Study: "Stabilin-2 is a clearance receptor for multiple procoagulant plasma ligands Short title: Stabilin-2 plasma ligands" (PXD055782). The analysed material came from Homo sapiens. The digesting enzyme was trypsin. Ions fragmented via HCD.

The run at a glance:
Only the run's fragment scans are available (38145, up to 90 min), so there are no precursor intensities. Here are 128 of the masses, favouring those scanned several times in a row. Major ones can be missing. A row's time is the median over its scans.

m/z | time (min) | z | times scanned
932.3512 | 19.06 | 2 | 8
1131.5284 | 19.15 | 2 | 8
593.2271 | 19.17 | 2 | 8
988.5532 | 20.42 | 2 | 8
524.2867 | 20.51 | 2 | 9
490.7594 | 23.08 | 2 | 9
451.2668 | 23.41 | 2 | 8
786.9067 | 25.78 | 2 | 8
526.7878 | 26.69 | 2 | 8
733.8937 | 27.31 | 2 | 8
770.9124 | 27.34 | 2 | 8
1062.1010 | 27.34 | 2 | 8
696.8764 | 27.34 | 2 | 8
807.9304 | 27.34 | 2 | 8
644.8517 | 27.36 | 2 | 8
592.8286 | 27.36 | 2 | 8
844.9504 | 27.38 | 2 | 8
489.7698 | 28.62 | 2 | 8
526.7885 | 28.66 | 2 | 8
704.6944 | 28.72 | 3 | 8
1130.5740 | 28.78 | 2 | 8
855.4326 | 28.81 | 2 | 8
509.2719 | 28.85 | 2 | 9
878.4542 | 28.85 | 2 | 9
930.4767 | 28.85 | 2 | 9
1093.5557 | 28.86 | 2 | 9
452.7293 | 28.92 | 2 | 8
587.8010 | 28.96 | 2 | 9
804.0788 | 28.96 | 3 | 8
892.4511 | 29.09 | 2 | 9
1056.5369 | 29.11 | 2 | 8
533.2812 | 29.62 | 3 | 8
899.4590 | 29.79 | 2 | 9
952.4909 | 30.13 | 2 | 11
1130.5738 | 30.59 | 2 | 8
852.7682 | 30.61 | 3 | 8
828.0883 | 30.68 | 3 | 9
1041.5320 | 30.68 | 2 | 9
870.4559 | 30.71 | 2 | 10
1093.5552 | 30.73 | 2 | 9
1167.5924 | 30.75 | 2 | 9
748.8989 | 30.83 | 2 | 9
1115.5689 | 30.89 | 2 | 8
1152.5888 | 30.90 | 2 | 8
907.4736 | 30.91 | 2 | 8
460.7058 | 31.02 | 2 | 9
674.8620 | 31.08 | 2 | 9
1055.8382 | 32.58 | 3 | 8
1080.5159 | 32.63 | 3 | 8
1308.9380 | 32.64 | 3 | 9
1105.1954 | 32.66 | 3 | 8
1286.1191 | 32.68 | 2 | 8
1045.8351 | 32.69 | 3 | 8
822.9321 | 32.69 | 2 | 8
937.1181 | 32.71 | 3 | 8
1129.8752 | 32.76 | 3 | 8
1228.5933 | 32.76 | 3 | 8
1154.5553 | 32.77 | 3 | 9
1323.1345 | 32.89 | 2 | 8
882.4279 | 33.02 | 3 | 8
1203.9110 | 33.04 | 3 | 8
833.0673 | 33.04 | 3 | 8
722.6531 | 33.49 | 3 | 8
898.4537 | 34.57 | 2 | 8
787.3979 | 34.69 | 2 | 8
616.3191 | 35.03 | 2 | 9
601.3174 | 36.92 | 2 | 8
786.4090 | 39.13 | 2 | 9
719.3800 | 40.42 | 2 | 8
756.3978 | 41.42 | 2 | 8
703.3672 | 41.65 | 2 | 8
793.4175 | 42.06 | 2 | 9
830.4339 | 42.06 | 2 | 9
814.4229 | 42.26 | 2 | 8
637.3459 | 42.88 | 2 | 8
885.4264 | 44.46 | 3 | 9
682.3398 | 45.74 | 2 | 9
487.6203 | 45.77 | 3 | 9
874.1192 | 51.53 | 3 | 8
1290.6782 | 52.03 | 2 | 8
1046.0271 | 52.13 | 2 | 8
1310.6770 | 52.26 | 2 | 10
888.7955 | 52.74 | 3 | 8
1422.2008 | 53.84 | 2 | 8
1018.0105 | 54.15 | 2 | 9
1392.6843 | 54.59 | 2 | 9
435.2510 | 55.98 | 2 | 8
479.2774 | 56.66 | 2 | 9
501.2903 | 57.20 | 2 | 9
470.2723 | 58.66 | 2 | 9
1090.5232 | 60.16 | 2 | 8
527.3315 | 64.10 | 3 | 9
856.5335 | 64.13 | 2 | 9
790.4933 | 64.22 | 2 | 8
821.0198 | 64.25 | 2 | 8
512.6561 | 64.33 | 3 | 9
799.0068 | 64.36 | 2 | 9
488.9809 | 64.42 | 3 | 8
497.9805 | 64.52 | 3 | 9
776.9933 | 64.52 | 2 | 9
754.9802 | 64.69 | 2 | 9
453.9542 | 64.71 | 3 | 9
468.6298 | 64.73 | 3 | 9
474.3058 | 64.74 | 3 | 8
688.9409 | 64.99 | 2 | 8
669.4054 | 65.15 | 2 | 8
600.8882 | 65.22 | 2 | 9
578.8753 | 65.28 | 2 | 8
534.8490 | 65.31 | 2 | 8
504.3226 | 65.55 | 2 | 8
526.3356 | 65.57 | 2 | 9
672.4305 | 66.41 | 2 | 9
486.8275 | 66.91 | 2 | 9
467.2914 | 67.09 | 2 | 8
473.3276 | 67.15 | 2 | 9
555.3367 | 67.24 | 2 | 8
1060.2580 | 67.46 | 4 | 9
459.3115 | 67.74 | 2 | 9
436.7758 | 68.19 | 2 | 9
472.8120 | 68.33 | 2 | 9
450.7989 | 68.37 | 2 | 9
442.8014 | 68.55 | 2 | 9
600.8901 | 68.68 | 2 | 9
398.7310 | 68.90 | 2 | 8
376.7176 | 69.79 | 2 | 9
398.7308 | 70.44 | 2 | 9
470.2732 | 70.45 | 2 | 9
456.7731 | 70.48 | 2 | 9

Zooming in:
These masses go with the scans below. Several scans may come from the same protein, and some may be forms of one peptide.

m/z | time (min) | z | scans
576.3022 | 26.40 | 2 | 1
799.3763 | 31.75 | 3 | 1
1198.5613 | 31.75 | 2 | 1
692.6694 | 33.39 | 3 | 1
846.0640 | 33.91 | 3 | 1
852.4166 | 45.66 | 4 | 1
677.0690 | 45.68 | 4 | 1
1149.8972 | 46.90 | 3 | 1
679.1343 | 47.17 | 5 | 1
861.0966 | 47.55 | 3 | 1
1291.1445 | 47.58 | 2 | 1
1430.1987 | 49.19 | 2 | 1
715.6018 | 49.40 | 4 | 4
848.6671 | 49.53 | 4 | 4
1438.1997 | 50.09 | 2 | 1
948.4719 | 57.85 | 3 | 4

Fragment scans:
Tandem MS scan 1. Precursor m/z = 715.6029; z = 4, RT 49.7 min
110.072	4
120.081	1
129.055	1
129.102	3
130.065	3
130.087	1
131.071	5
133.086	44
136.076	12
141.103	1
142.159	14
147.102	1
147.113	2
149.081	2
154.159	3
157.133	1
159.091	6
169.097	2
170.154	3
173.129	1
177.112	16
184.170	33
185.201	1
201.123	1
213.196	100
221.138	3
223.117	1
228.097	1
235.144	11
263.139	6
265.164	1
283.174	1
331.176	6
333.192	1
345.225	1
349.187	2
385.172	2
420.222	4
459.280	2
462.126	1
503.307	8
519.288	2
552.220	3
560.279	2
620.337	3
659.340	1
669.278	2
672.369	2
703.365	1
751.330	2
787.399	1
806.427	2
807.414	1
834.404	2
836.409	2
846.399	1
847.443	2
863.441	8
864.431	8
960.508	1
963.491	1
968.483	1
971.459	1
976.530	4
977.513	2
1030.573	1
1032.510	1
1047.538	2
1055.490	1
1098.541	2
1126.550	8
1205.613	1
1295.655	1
Best hit: YVLTGRYDSAPATDGSGTALGWTVAW(+15.99)K
Est. probability: 0.40
Other contenders: other, 0.60
Fragment matches: y1 = 147.113, y2 = 349.187, y3 = 420.222, y4 = 519.288, y5 = 620.337, y6 = 806.427, y7 = 863.441, y8 = 976.530, y11 = 1205.613, b2 = 263.139, b8 = 968.483, b10 = 1126.550, y1-H2O = 129.102, y1-NH3 = 130.087, y2-H2O = 331.176, y7-NH3 = 846.399, a2 = 235.144, immonium Y = 136.076, immonium W = 159.091

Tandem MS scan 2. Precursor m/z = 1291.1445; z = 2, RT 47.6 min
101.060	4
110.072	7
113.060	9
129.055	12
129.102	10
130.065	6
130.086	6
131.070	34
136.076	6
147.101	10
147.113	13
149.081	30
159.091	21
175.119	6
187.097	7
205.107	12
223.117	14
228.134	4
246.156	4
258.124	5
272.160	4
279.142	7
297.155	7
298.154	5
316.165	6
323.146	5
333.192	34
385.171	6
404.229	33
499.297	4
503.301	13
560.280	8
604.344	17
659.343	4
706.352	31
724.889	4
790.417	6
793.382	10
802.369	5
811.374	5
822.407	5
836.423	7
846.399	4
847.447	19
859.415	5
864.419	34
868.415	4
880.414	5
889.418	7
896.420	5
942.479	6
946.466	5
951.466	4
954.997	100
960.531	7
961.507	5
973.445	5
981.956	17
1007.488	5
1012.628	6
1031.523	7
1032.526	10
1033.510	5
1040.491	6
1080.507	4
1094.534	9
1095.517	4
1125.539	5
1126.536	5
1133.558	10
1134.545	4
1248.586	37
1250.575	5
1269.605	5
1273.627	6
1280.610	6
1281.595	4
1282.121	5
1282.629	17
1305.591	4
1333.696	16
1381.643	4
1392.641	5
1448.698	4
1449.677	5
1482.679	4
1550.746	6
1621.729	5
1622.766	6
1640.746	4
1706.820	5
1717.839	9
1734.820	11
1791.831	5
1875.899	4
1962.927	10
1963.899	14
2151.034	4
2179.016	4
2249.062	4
Best hit: LTGRYDSAPATDGSGTALGWTVAWK
Est. probability: 0.99
Fragment matches: y1 = 147.113, y2 = 333.192, y3 = 404.229, y4 = 503.301, y5 = 604.344, y6 = 790.417, y7 = 847.447, y8 = 960.531, y13 = 1333.696, y14 = 1448.698, y17 = 1717.839, y17(2+) = 859.415, y19 = 1875.899, b3 = 272.160, b6 = 706.352, b7 = 793.382, b8 = 864.419, b10 = 1032.526, b11 = 1133.558, b12 = 1248.586, b13 = 1305.591, b14 = 1392.641, b15 = 1449.677, b17 = 1621.729, b17(2+) = 811.374, b18 = 1734.820, b19 = 1791.831, b19(2+) = 896.420, b23 = 2249.062, y1-H2O = 129.102, y1-NH3 = 130.086, y2-NH3 = 316.165, b8-H2O = 846.399, b17-H2O(2+) = 802.369, b22-H2O(2+) = 1080.507, a8 = 836.423, precursor-H2O(2+) = 1282.121, precursor-NH3(2+) = 1282.629, internal AW = 258.124, internal PATD = 385.171, immonium Y = 136.076, immonium W = 159.091

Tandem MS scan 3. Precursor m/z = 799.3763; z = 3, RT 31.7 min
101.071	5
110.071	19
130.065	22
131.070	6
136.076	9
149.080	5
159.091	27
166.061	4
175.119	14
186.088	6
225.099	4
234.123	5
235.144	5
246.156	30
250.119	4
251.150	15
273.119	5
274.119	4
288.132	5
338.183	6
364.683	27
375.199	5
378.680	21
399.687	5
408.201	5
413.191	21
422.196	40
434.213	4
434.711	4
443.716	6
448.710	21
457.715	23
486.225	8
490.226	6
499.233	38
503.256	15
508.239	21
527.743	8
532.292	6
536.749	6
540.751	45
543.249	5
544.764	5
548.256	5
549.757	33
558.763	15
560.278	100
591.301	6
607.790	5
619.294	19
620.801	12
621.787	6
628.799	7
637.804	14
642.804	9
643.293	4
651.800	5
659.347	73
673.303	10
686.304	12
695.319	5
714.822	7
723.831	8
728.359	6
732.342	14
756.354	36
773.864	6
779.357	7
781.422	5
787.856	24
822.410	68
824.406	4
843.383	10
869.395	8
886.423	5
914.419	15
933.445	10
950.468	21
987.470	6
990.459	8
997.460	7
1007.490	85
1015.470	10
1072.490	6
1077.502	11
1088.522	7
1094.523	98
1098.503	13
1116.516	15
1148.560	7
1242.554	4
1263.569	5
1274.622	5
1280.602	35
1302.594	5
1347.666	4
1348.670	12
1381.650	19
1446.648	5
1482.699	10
Best hit: NYRNAHSATTWSGQYVGGAEAR
Est. probability: 0.99
Fragment matches: y1 = 175.119, y2 = 246.156, y3 = 375.199, y5 = 503.256, y6 = 560.278, y7 = 659.347, y8 = 822.410, y9 = 950.468, y10 = 1007.490, y11 = 1094.523, y12 = 1280.602, y13 = 1381.650, y14 = 1482.699, b3 = 434.213, b4 = 548.256, b5 = 619.294, b6 = 756.354, b6(2+) = 378.680, b7 = 843.383, b7(2+) = 422.196, b8 = 914.419, b8(2+) = 457.715, b9 = 1015.470, b9(2+) = 508.239, b10 = 1116.516, b10(2+) = 558.763, b11 = 1302.594, b11(2+) = 651.800, b12(2+) = 695.319, b13 = 1446.648, b13(2+) = 723.831, b14(2+) = 787.856, b15(2+) = 869.395, y6-NH3 = 543.249, y9-NH3 = 933.445, y10-NH3 = 990.459, y11-NH3 = 1077.502, y12-NH3 = 1263.569, b7-H2O(2+) = 413.191, b8-H2O(2+) = 448.710, b9-H2O = 997.460, b9-H2O(2+) = 499.233, b10-H2O = 1098.503, b10-H2O(2+) = 549.757, b11-NH3(2+) = 643.293, b13-H2O(2+) = 714.822, a2 = 250.119, a5 = 591.301, a6 = 728.359, a8 = 886.423, a9 = 987.470, a10 = 1088.522, internal NA = 186.088, internal HS = 225.099, internal SGQ = 273.119, internal WS = 274.119, internal TW = 288.132, immonium Q = 101.071, immonium H = 110.071, immonium Y = 136.076, immonium W = 159.091

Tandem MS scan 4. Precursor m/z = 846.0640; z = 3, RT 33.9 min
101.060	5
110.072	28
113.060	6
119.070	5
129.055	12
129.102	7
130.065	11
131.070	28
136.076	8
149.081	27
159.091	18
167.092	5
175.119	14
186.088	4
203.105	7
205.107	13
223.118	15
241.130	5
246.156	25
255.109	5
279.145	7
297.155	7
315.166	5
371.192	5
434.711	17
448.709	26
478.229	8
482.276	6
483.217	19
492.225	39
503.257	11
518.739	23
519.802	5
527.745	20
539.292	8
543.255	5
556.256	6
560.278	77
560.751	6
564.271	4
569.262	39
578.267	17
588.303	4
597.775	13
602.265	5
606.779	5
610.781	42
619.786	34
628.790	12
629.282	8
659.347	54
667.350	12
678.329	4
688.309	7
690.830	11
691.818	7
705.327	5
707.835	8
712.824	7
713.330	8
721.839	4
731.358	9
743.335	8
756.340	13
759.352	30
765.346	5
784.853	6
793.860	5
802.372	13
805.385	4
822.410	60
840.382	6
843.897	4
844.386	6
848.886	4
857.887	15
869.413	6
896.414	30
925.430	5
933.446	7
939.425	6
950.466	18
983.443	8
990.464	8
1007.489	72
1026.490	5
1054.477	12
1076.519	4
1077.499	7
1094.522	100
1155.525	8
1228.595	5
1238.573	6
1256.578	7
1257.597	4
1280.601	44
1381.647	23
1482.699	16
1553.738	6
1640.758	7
Compared with scan 3, this peptide measures about 140.06 Da heavier. Shared peaks include that scan's y7, y8, y9, y10, y11, y12, y13 and y14. Shifted by that mass, divided by the ion's charge: scan 3's b4 to 688.309 (b5 here), b5 to 759.352 (b6 here), b6 to 896.414 (b7 here), b6(2+) to 448.709 (b7(2+) here), b7 to 983.443 (b8 here).
Best hit: (+26.02)-NNYRNAHSATTWSGQYVGGAEAR
Est. probability: 0.85
Other contenders: other, 0.15
Fragment matches: y1 = 175.119, y2 = 246.156, y5 = 503.257, y6 = 560.278, y7 = 659.347, y8 = 822.410, y9 = 950.466, y10 = 1007.489, y11 = 1094.522, y12 = 1280.601, y13 = 1381.647, y14 = 1482.699, y15 = 1553.738, y16 = 1640.758, b2 = 255.109, b5 = 688.309, b6 = 759.352, b7 = 896.414, b7(2+) = 448.709, b8 = 983.443, b8(2+) = 492.225, b9 = 1054.477, b9(2+) = 527.745, b10 = 1155.525, b10(2+) = 578.267, b11 = 1256.578, b11(2+) = 628.790, b13(2+) = 765.346, b14(2+) = 793.860, b15(2+) = 857.887, b16(2+) = 939.425, y6-NH3 = 543.255, y8-NH3 = 805.385, y9-NH3 = 933.446, y10-NH3 = 990.464, y11-H2O = 1076.519, y11-NH3 = 1077.499, b4-H2O = 556.256, b8-H2O(2+) = 483.217, b9-H2O(2+) = 518.739, b10-H2O(2+) = 569.262, b11-H2O = 1238.573, b11-H2O(2+) = 619.786, b12-H2O(2+) = 712.824, b13-H2O(2+) = 756.340, b14-H2O(2+) = 784.853, b15-H2O(2+) = 848.886, a6 = 731.358, a9 = 1026.490, precursor-NH3(3+) = 840.382, internal NA = 186.088, internal TT = 203.105, immonium H = 110.072, immonium Y = 136.076, immonium W = 159.091, b12-H2O(2+) iso1 = 713.330

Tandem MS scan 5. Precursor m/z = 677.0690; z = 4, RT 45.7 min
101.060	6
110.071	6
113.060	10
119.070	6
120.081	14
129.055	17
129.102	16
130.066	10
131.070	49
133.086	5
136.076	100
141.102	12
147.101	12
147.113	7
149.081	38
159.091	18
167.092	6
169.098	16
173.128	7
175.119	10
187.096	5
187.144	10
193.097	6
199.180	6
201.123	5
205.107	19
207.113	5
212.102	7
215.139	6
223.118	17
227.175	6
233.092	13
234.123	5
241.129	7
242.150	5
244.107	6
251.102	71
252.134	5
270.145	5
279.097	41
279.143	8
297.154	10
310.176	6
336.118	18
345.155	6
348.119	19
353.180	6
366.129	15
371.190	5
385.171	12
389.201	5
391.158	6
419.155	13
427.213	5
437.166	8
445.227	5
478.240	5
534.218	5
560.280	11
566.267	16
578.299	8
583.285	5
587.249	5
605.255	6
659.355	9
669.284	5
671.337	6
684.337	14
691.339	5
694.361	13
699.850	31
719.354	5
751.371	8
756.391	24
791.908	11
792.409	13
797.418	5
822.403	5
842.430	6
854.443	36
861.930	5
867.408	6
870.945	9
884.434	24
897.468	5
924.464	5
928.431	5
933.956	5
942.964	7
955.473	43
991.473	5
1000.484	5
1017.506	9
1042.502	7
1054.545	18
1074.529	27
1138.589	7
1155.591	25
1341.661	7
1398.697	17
Best hit: YDSAPATDGSGTALGWTVAW(+3.99)KNNYR
Est. probability: 0.90
Fragment matches: y1 = 175.119, y4 = 566.267, y5 = 694.361, y6 = 884.434, y7 = 955.473, y7(2+) = 478.240, y8 = 1054.545, y9 = 1155.591, y9(2+) = 578.299, y10 = 1341.661, y10(2+) = 671.337, y11 = 1398.697, y11(2+) = 699.850, y12(2+) = 756.391, y13(2+) = 791.908, y14(2+) = 842.430, y15(2+) = 870.945, y17(2+) = 942.964, y18(2+) = 1000.484, b2 = 279.097, b3 = 366.129, b4 = 437.166, b5 = 534.218, b6 = 605.255, y6-NH3 = 867.408, y11-NH3(2+) = 691.339, y15-H2O(2+) = 861.930, y17-H2O(2+) = 933.956, y18-H2O(2+) = 991.473, y19-NH3(2+) = 1042.502, b3-H2O = 348.119, b4-H2O = 419.155, b6-H2O = 587.249, a2 = 251.102, internal AP-CO = 141.102, internal AP = 169.098, internal TV-CO = 173.128, internal TV = 201.123, internal ALG = 242.150, internal GW = 244.107, internal PAT-H2O = 252.134, internal PAT = 270.145, internal GWT = 345.155, internal PATD = 385.171, immonium Y = 136.076, immonium W = 159.091, y13(2+) iso1 = 792.409

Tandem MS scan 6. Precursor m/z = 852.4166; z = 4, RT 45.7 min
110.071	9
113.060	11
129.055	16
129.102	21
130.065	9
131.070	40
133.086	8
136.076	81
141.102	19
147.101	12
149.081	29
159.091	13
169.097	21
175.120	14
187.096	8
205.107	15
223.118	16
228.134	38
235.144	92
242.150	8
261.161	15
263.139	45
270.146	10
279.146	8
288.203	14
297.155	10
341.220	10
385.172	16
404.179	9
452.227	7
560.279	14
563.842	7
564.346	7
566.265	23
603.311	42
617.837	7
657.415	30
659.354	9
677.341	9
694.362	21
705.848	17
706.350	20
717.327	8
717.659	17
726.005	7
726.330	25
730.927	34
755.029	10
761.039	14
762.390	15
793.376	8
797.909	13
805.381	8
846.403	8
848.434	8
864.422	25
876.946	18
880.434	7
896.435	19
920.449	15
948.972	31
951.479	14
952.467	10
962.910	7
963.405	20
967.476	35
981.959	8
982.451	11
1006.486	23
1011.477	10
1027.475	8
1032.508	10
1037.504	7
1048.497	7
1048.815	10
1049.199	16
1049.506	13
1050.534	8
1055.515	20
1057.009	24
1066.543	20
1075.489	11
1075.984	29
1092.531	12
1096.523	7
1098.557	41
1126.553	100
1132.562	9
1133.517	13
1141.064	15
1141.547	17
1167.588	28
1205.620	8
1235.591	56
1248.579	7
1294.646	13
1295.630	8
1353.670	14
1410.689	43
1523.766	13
Against scan 5, the neutral mass is about 701.39 Da heavier. The peaks in common include that scan's y1, y4 and y5.
Best hit: YVLTGRYDSAPATDGSGTALGWTVAW(+15.99)KNNYR
Est. probability: 0.75
Other contenders: other, 0.25
Fragment matches: y1 = 175.120, y3 = 452.227, y4 = 566.265, y5 = 694.362, y6 = 896.435, y7 = 967.476, y8 = 1066.543, y9 = 1167.588, y10 = 1353.670, y10(2+) = 677.341, y11 = 1410.689, y11(2+) = 705.848, y12 = 1523.766, y12(2+) = 762.390, y13(2+) = 797.909, y14(2+) = 848.434, y15(2+) = 876.946, y16(2+) = 920.449, y17(2+) = 948.972, y18(2+) = 1006.486, y19(2+) = 1057.009, y20(2+) = 1092.531, y21(2+) = 1141.064, y21(3+) = 761.039, b2 = 263.139, b9 = 1055.515, b10 = 1126.553, b12 = 1294.646, y8-NH3 = 1049.506, y19-NH3(2+) = 1048.497, b9-H2O = 1037.504, a2 = 235.144, a10 = 1098.557, internal AP-CO = 141.102, internal AP = 169.097, internal ALG = 242.150, internal PAT = 270.146, internal PATD = 385.172, immonium Y = 136.076, immonium W = 159.091, y11(2+) iso1 = 706.350

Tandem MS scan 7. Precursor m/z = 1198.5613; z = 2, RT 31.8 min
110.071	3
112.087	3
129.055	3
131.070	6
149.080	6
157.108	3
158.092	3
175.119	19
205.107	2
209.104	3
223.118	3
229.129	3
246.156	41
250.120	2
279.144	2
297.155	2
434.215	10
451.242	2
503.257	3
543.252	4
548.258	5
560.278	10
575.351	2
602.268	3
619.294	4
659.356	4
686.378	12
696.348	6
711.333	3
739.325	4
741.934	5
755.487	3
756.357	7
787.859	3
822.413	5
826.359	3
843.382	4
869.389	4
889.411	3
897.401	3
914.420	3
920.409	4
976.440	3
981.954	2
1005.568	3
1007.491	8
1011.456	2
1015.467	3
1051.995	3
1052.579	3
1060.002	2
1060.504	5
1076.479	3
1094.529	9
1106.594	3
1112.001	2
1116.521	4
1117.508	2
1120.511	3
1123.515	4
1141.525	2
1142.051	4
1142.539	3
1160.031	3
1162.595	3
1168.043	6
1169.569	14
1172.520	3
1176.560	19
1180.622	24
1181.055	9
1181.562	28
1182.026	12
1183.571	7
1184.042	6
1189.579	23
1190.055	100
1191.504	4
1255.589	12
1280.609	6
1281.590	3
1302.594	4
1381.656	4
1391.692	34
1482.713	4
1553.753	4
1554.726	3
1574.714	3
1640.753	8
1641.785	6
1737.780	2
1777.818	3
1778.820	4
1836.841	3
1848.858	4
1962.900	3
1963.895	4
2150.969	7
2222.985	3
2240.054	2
The same neutral mass as scan 3, at another charge and at about the same time. Recurring here: that scan's y6, y7, y8, y10, y11, y12, y13 and y14.
Best hit: NYRNAHSATTWSGQYVGGAEAR
Est. probability: 0.99
Fragment matches: y1 = 175.119, y2 = 246.156, y5 = 503.257, y6 = 560.278, y7 = 659.356, y8 = 822.413, y10 = 1007.491, y11 = 1094.529, y12 = 1280.609, y13 = 1381.656, y14 = 1482.713, y15 = 1553.753, y16 = 1640.753, y17 = 1777.818, y17(2+) = 889.411, y18 = 1848.858, y19 = 1962.900, y19(2+) = 981.954, y20(2+) = 1060.002, y21(2+) = 1141.525, b3 = 434.215, b4 = 548.258, b5 = 619.294, b6 = 756.357, b7 = 843.382, b8 = 914.420, b9 = 1015.467, b10 = 1116.521, b11 = 1302.594, b14 = 1574.714, b14(2+) = 787.859, b15 = 1737.780, b15(2+) = 869.389, b16 = 1836.841, b19(2+) = 1011.456, b20 = 2150.969, y1-H2O = 157.108, y1-NH3 = 158.092, y2-NH3 = 229.129, y6-NH3 = 543.252, b5-NH3 = 602.268, b6-NH3 = 739.325, b7-NH3 = 826.359, b8-NH3 = 897.401, a2 = 250.120, precursor-NH3(2+) = 1190.055, internal AH = 209.104, immonium H = 110.071, immonium R-NH3 = 112.087, y20(2+) iso1 = 1060.504, y17 iso1 = 1778.820, y19 iso1 = 1963.895

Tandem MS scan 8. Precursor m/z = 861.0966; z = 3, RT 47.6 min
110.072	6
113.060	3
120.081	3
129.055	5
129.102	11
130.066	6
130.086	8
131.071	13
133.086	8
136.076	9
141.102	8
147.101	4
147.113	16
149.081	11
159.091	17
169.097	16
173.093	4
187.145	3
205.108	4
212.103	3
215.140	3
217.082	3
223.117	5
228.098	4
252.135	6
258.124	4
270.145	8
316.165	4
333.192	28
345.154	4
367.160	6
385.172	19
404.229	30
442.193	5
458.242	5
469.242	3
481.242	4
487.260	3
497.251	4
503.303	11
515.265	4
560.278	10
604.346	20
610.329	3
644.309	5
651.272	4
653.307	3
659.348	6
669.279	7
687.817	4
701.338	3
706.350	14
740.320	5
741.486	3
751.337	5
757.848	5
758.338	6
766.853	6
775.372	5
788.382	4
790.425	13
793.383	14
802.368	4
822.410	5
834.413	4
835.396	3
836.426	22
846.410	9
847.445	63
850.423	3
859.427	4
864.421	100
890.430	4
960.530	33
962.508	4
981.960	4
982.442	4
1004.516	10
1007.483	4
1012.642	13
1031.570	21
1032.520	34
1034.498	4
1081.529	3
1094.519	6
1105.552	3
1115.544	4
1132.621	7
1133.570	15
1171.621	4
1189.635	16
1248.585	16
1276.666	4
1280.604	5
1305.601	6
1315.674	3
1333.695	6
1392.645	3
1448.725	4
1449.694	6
Same neutral mass as scan 2, in a different charge state and at about the same time. Recurring here: that scan's y4, y5, y6, y7, y8, y13, y14 and y17(2+).
Best hit: LTGRYDSAPATDGSGTALGWTVAWK
Est. probability: 0.99
Fragment matches: y1 = 147.113, y2 = 333.192, y3 = 404.229, y4 = 503.303, y5 = 604.346, y6 = 790.425, y7 = 847.445, y8 = 960.530, y9 = 1031.570, y10 = 1132.621, y11 = 1189.635, y12 = 1276.666, y13 = 1333.695, y14 = 1448.725, y17(2+) = 859.427, b2 = 215.140, b6 = 706.350, b7 = 793.383, b8 = 864.421, b9(2+) = 481.242, b10 = 1032.520, b11 = 1133.570, b12 = 1248.585, b13 = 1305.601, b13(2+) = 653.307, b14 = 1392.645, y1-H2O = 129.102, y1-NH3 = 130.086, y2-NH3 = 316.165, y11-H2O = 1171.621, y13-H2O = 1315.674, y17-H2O(2+) = 850.423, b8-H2O = 846.410, b11-H2O = 1115.544, b13-H2O(2+) = 644.309, b14-H2O(2+) = 687.817, b16-H2O(2+) = 766.853, b17-H2O(2+) = 802.368, a2 = 187.145, a8 = 836.426, a10 = 1004.516, internal AP-CO = 141.102, internal AP = 169.097, internal AT = 173.093, internal TD = 217.082, internal PAT-H2O = 252.135, internal AW = 258.124, internal PAT = 270.145, internal GWT = 345.154, internal PATD = 385.172, internal PATDG = 442.193, internal LGWT = 458.242, immonium Y = 136.076, immonium W = 159.091

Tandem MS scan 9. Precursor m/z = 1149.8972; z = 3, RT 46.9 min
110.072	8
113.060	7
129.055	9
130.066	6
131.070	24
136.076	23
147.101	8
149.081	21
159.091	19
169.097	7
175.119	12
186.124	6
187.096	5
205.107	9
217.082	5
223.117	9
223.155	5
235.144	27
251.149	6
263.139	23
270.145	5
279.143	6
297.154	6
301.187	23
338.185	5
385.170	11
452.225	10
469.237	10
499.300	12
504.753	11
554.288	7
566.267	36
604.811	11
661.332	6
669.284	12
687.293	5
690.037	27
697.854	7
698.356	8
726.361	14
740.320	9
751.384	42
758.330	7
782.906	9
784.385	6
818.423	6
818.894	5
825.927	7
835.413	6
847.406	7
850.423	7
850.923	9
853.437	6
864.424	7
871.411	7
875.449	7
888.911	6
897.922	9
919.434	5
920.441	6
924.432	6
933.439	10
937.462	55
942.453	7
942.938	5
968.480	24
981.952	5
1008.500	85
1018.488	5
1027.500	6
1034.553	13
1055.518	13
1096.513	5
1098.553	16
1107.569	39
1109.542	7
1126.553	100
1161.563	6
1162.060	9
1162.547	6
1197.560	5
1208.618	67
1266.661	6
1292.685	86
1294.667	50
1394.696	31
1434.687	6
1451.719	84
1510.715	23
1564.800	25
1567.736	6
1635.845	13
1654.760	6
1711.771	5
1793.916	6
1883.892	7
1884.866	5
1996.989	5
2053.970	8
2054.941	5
Best hit: YVLTGRYDSAPATDGSGTALGWTVAWK(+57.02)NNYR
Est. probability: 0.90
Fragment matches: y1 = 175.119, y2 = 338.185, y3 = 452.225, y4 = 566.267, y5 = 751.384, y6 = 937.462, y6(2+) = 469.237, y7 = 1008.500, y7(2+) = 504.753, y8 = 1107.569, y8(2+) = 554.288, y9 = 1208.618, y9(2+) = 604.811, y10 = 1394.696, y10(2+) = 697.854, y11 = 1451.719, y11(2+) = 726.361, y12 = 1564.800, y12(2+) = 782.906, y13 = 1635.845, y13(2+) = 818.423, y15 = 1793.916, y21(2+) = 1161.563, b2 = 263.139, b8 = 968.480, b9 = 1055.518, b10 = 1126.553, b13(2+) = 698.356, b14 = 1510.715, b15 = 1567.736, b16 = 1654.760, b19 = 1883.892, b19(2+) = 942.453, b21 = 2053.970, b21(2+) = 1027.500, y6-NH3 = 920.441, y11-NH3 = 1434.687, b18-H2O(2+) = 897.922, b19-H2O(2+) = 933.439, b21-H2O(2+) = 1018.488, b23-H2O(2+) = 1162.060, b23-NH3(2+) = 1162.547, a2 = 235.144, a10 = 1098.553, internal AP = 169.097, internal TD = 217.082, internal PAT = 270.145, internal PATD = 385.170, immonium Y = 136.076, immonium W = 159.091

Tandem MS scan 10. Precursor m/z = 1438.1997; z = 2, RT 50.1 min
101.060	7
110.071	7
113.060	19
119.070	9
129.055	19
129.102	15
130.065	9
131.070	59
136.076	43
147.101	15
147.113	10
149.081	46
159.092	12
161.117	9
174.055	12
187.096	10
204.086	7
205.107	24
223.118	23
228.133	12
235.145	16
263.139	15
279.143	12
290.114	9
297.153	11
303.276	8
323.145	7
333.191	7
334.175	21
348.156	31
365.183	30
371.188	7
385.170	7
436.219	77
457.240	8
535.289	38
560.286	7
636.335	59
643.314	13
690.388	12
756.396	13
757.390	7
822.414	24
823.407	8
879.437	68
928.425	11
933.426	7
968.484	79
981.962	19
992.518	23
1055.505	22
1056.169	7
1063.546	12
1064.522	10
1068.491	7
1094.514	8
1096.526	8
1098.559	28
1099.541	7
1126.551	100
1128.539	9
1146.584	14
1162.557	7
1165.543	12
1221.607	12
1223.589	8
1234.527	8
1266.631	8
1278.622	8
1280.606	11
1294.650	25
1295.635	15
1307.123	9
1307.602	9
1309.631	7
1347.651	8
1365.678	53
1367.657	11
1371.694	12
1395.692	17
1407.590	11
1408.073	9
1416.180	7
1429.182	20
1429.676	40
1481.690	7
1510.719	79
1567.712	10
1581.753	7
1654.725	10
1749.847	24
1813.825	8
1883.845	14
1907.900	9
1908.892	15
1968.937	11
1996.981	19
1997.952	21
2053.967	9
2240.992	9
Against scan 9, this peptide measures about 572.28 Da lighter. Shared peaks include scan 9's b2, b8, b9, b10, b14, b15 and b21. Moved by the same mass: scan 9's y6 to 365.183 (y2 here), y7 to 436.219 (y3 here), y8 to 535.289 (y4 here), y9 to 636.335 (y5 here), y10 to 822.414 (y6 here).
Best hit: YVLTGRYDSAPATDGSGTALGWTVAW(+31.99)K
Est. probability: 0.90
Fragment matches: y1 = 147.113, y2 = 365.183, y3 = 436.219, y4 = 535.289, y5 = 636.335, y6 = 822.414, y7 = 879.437, y8 = 992.518, y9 = 1063.546, y11 = 1221.607, y13 = 1365.678, y15 = 1581.753, y17 = 1749.847, y19 = 1907.900, y25(2+) = 1307.123, b2 = 263.139, b6 = 690.388, b8 = 968.484, b9 = 1055.505, b10 = 1126.551, b11 = 1223.589, b12 = 1294.650, b13 = 1395.692, b14 = 1510.719, b15 = 1567.712, b19 = 1883.845, b20 = 1996.981, b21 = 2053.967, y1-H2O = 129.102, y2-NH3 = 348.156, y10-H2O = 1146.584, y13-H2O = 1347.651, b19-H2O(2+) = 933.426, b23-NH3(2+) = 1162.557, a2 = 235.145, a10 = 1098.559, precursor-H2O(2+) = 1429.182, precursor-NH3(2+) = 1429.676, internal AW(+31.99) = 290.114, internal PATD = 385.170, immonium Y = 136.076, immonium W = 159.092, y19 iso1 = 1908.892

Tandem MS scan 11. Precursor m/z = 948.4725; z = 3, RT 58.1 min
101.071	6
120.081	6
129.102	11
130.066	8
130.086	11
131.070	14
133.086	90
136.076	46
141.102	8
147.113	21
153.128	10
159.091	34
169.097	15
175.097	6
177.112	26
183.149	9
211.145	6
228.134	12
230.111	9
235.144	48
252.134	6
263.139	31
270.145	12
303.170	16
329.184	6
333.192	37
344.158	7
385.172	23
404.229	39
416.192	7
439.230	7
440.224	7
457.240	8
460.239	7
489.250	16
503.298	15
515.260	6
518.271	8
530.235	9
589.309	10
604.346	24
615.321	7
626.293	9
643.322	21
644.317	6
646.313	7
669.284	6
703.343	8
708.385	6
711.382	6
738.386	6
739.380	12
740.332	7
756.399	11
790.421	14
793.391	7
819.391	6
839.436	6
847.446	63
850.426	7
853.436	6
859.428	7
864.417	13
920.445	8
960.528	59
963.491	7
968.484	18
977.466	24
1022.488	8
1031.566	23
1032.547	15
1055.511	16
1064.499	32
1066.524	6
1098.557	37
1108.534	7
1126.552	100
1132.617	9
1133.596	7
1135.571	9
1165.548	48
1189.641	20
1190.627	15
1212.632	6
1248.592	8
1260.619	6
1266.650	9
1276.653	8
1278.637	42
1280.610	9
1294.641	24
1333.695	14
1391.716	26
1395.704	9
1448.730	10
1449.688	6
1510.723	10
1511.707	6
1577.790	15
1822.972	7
Relative to scan 10, the neutral mass is about 31.99 Da lighter. Recurring here: scan 10's b2, b8, b9, b10, b12, b13, b14 and y1. Moved by the same mass: scan 10's y2 to 333.192, y3 to 404.229, y4 to 503.298, y5 to 604.346, y6 to 790.421.
Best hit: YVLTGRYDSAPATDGSGTALGWTVAWK
Est. probability: 0.99
Fragment matches: y1 = 147.113, y2 = 333.192, y3 = 404.229, y4 = 503.298, y5 = 604.346, y6 = 790.421, y7 = 847.446, y8 = 960.528, y9 = 1031.566, y10 = 1132.617, y11 = 1189.641, y13 = 1333.695, y14 = 1448.730, y17(2+) = 859.428, b2 = 263.139, b8 = 968.484, b9 = 1055.511, b10 = 1126.552, b12 = 1294.641, b13 = 1395.704, b14 = 1510.723, y1-H2O = 129.102, y1-NH3 = 130.086, y17-H2O(2+) = 850.426, b10-H2O = 1108.534, a2 = 235.144, a10 = 1098.557, a12 = 1266.650, internal AP-CO = 141.102, internal AP = 169.097, internal PAT-H2O = 252.134, internal PAT = 270.145, internal PATD = 385.172, immonium Y = 136.076, immonium W = 159.091

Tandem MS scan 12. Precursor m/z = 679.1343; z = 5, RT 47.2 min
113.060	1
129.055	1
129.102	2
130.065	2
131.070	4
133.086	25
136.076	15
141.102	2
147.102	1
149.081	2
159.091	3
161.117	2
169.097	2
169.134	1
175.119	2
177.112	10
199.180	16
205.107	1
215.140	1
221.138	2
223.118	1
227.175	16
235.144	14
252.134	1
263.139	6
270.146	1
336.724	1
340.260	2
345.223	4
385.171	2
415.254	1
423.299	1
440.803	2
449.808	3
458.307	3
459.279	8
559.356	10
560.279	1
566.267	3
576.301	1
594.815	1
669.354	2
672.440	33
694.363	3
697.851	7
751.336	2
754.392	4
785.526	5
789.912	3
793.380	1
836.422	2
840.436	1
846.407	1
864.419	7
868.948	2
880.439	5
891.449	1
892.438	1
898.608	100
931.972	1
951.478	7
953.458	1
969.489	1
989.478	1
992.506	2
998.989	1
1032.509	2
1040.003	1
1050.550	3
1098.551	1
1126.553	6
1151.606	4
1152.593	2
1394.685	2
Best hit: YVLTGRYDSAPATDGSGTALGWTVAWKNNYR at M+1
Est. probability: 0.99
Fragment matches: y1 = 175.119, y4 = 566.267, y5 = 694.363, y6 = 880.439, y7 = 951.478, y8 = 1050.550, y9 = 1151.606, y9(2+) = 576.301, y11 = 1394.685, y11(2+) = 697.851, y12(2+) = 754.392, y13(2+) = 789.912, y14(2+) = 840.436, y15(2+) = 868.948, b2 = 263.139, b10 = 1126.553, b20(2+) = 998.989, y17-H2O(2+) = 931.972, y18-H2O(2+) = 989.478, y19-H2O(2+) = 1040.003, b7-NH3 = 836.422, a2 = 235.144, a10 = 1098.551, internal PAT-H2O = 252.134, internal PAT = 270.146, internal PATD = 385.171, immonium Y = 136.076, immonium W = 159.091

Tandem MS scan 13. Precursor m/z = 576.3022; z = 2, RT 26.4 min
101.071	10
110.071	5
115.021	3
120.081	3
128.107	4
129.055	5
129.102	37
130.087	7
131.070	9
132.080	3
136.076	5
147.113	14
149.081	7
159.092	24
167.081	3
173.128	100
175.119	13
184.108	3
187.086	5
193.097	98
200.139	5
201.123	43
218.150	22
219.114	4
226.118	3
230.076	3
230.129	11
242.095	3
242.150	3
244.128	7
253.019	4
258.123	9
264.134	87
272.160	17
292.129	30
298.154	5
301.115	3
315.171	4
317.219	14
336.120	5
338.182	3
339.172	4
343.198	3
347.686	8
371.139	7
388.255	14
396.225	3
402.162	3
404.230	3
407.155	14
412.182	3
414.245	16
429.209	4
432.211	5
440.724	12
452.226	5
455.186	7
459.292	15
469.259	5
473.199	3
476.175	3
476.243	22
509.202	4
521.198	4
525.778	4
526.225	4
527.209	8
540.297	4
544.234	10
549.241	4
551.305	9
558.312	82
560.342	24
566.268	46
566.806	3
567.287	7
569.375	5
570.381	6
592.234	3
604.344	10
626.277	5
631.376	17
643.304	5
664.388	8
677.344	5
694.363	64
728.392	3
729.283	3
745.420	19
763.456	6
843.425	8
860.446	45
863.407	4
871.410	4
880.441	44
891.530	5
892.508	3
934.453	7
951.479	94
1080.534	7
Compared with scan 9, this peptide measures about 2296.08 Da lighter. Shared peaks include that scan's y1, y2, y3 and y4.
Best hit: TVAWKNNYR
Est. probability: 0.99
Fragment matches: y1 = 175.119, y2 = 338.182, y3 = 452.226, y4 = 566.268, y5 = 694.363, y5(2+) = 347.686, y6 = 880.441, y6(2+) = 440.724, y7 = 951.479, y7(2+) = 476.243, y8(2+) = 525.778, b2 = 201.123, b3 = 272.160, y4-NH3 = 549.241, y5-NH3(2+) = 339.172, y6-NH3 = 863.407, y6-NH3(2+) = 432.211, y7-NH3 = 934.453, a2 = 173.128, immonium Y = 136.076, immonium W = 159.092

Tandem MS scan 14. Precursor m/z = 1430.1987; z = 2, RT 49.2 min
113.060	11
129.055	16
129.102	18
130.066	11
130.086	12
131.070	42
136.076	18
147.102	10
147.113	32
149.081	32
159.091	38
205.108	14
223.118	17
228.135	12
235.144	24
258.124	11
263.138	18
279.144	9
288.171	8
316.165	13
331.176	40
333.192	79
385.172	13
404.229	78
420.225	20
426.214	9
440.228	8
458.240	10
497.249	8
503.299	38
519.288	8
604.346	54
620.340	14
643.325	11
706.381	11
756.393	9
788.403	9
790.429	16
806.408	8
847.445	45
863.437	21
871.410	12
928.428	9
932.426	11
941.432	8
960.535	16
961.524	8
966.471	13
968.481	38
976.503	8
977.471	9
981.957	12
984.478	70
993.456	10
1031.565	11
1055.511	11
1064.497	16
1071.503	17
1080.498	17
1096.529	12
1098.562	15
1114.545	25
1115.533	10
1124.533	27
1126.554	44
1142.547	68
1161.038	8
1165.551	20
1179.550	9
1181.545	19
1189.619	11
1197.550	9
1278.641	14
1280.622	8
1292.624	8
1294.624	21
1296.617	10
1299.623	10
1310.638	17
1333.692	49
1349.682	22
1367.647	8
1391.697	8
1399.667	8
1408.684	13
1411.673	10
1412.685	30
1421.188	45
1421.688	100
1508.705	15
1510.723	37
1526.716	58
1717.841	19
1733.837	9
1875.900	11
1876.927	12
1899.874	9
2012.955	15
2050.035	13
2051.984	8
Best hit: no reliable match

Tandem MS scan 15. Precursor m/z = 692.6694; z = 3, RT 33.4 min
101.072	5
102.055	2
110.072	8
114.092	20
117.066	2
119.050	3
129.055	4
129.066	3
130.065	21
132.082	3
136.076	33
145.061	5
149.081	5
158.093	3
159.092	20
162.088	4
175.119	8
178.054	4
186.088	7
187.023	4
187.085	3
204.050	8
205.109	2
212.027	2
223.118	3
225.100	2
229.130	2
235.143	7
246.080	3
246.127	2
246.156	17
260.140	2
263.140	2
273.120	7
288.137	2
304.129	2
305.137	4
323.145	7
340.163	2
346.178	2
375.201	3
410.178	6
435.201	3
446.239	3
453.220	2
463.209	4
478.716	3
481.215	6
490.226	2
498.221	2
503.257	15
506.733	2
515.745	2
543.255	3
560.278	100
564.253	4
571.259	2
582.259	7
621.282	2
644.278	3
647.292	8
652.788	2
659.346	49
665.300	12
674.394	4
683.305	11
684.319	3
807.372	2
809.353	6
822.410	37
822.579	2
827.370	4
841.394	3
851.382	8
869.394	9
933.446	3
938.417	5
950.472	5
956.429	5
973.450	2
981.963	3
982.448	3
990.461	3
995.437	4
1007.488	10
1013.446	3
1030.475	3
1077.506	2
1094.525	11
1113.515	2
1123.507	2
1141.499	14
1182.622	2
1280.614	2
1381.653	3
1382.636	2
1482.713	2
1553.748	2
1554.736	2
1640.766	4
Best hit: NAHSATTWSGQYVGGAEARI
Est. probability: 0.99
Fragment matches: b2 = 186.088, b3 = 323.145, b4 = 410.178, b5 = 481.215, b6 = 582.259, b7 = 683.305, b8 = 869.394, b8(2+) = 435.201, b9 = 956.429, b9(2+) = 478.716, b10 = 1013.446, b11 = 1141.499, b11(2+) = 571.259, b12(2+) = 652.788, y1-H2O = 114.092, b3-H2O = 305.137, b5-H2O = 463.209, b6-H2O = 564.253, b7-H2O = 665.300, b8-H2O = 851.382, b9-H2O = 938.417, b10-H2O = 995.437, b10-H2O(2+) = 498.221, b11-H2O = 1123.507, b12-NH3(2+) = 644.278, a2 = 158.093, a5 = 453.220, a8 = 841.394, a11 = 1113.515, internal SGQ = 273.120, immonium Q = 101.072, immonium E = 102.055, immonium H = 110.072, immonium Y = 136.076, immonium W = 159.092

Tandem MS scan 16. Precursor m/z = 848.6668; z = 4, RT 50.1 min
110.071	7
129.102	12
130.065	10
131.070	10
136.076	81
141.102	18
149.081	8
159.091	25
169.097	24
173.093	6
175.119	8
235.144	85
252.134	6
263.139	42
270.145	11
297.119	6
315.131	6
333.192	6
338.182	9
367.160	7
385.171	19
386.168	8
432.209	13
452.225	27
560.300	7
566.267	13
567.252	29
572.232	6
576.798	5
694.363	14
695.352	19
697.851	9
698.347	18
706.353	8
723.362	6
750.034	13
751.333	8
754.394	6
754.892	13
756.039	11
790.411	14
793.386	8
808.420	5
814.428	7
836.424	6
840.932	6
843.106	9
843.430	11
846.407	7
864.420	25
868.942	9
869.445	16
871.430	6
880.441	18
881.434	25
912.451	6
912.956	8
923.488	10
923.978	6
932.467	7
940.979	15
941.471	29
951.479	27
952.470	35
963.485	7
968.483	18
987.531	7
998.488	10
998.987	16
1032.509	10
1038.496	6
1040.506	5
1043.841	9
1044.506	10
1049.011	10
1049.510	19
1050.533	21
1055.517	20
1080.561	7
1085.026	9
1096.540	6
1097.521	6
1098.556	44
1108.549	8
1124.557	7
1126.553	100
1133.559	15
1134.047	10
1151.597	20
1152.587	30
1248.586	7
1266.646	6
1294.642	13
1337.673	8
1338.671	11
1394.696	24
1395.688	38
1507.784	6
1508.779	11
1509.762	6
Against scan 9, this peptide measures about 56.03 Da lighter. The peaks in common include scan 9's b2, b8, b9, b10, b13(2+), y1, y2 and y3. Moved by the same mass, divided by the ion's charge: that scan's y5 to 695.352, y6 to 881.434, y7 to 952.470, y9 to 1152.587, y9(2+) to 576.798.
Best hit: YVLTGRYDSAPATDGSGTALGWTVAWKN(+0.98)NYR
Est. probability: 0.85
Other contenders: YVLTGRYDSAPATDGSGTALGWTVAWKNN(+0.98)YR, 0.10
Too few site-determining ions to place the modification firmly.
Fragment matches (first sequence): y1 = 175.119, y2 = 338.182, y3 = 452.225, y4 = 567.252, y5 = 695.352, y6 = 881.434, y7 = 952.470, y9 = 1152.587, y9(2+) = 576.798, y10 = 1338.671, y12 = 1508.779, y12(2+) = 754.892, y13(2+) = 790.411, y14(2+) = 840.932, y15(2+) = 869.445, y16(2+) = 912.956, y17(2+) = 941.471, y19(2+) = 1049.510, y20(2+) = 1085.026, y21(2+) = 1133.559, y21(3+) = 756.039, y29(3+) = 1043.841, b2 = 263.139, b8 = 968.483, b9 = 1055.517, b10 = 1126.553, b12 = 1294.642, b13 = 1395.688, b13(2+) = 698.347, b20(2+) = 998.987, y17-H2O(2+) = 932.467, y19-H2O(2+) = 1040.506, y21-H2O(2+) = 1124.557, b7-NH3 = 836.424, b9-NH3 = 1038.496, b10-H2O = 1108.549, a2 = 235.144, a10 = 1098.556, a12 = 1266.646, internal AP-CO = 141.102, internal AP = 169.097, internal AT = 173.093, internal PAT-H2O = 252.134, internal PAT = 270.145, internal PATD = 385.171, immonium Y = 136.076, immonium W = 159.091

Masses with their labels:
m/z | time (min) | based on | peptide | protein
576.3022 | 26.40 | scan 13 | TVAWKNNYR | Streptavidin (P22629) of Streptomyces avidinii, a contaminant
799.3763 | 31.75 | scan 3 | NYRNAHSATTWSGQYVGGAEAR | Streptavidin (P22629) of Streptomyces avidinii, a contaminant
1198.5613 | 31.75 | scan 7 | NYRNAHSATTWSGQYVGGAEAR | Streptavidin (P22629) of Streptomyces avidinii, a contaminant
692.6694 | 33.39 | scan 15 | NAHSATTWSGQYVGGAEARI | Streptavidin (P22629) of Streptomyces avidinii, a contaminant
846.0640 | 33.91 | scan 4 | (+26.02)-NNYRNAHSATTWSGQYVGGAEAR | Streptavidin (P22629) of Streptomyces avidinii, a contaminant
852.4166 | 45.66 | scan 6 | YVLTGRYDSAPATDGSGTALGWTVAW(+15.99)KNNYR (uncertain) | Streptavidin (P22629) of Streptomyces avidinii, a contaminant, if the peptide is right
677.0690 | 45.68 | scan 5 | YDSAPATDGSGTALGWTVAW(+3.99)KNNYR | Streptavidin (P22629) of Streptomyces avidinii, a contaminant
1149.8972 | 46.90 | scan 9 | YVLTGRYDSAPATDGSGTALGWTVAWK(+57.02)NNYR | Streptavidin (P22629) of Streptomyces avidinii, a contaminant
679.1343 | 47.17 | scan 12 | YVLTGRYDSAPATDGSGTALGWTVAWKNNYR at M+1 | Streptavidin (P22629) of Streptomyces avidinii, a contaminant
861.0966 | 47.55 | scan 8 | LTGRYDSAPATDGSGTALGWTVAWK | Streptavidin (P22629) of Streptomyces avidinii, a contaminant
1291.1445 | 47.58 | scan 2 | LTGRYDSAPATDGSGTALGWTVAWK | Streptavidin (P22629) of Streptomyces avidinii, a contaminant
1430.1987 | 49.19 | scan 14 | no label | -
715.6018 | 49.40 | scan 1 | YVLTGRYDSAPATDGSGTALGWTVAW(+15.99)K (only a guess) | Streptavidin (P22629) of Streptomyces avidinii, a contaminant, if the peptide is right
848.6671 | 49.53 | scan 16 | YVLTGRYDSAPATDGSGTALGWTVAWKN(+0.98)NYR (site uncertain) | Streptavidin (P22629) of Streptomyces avidinii, a contaminant
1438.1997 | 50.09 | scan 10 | YVLTGRYDSAPATDGSGTALGWTVAW(+31.99)K | Streptavidin (P22629) of Streptomyces avidinii, a contaminant
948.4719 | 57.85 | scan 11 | YVLTGRYDSAPATDGSGTALGWTVAWK | Streptavidin (P22629) of Streptomyces avidinii, a contaminant

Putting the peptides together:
- Scans 2, 3, 4, 5, 7, 8, 9, 10, 11, 12, 13, 15 and 16: 8 peptides of Streptavidin (P22629, Streptomyces avidinii), a common contaminant. These scans cover residues 78-128 of its 183 residues. Scans 1 and 6 may belong here too.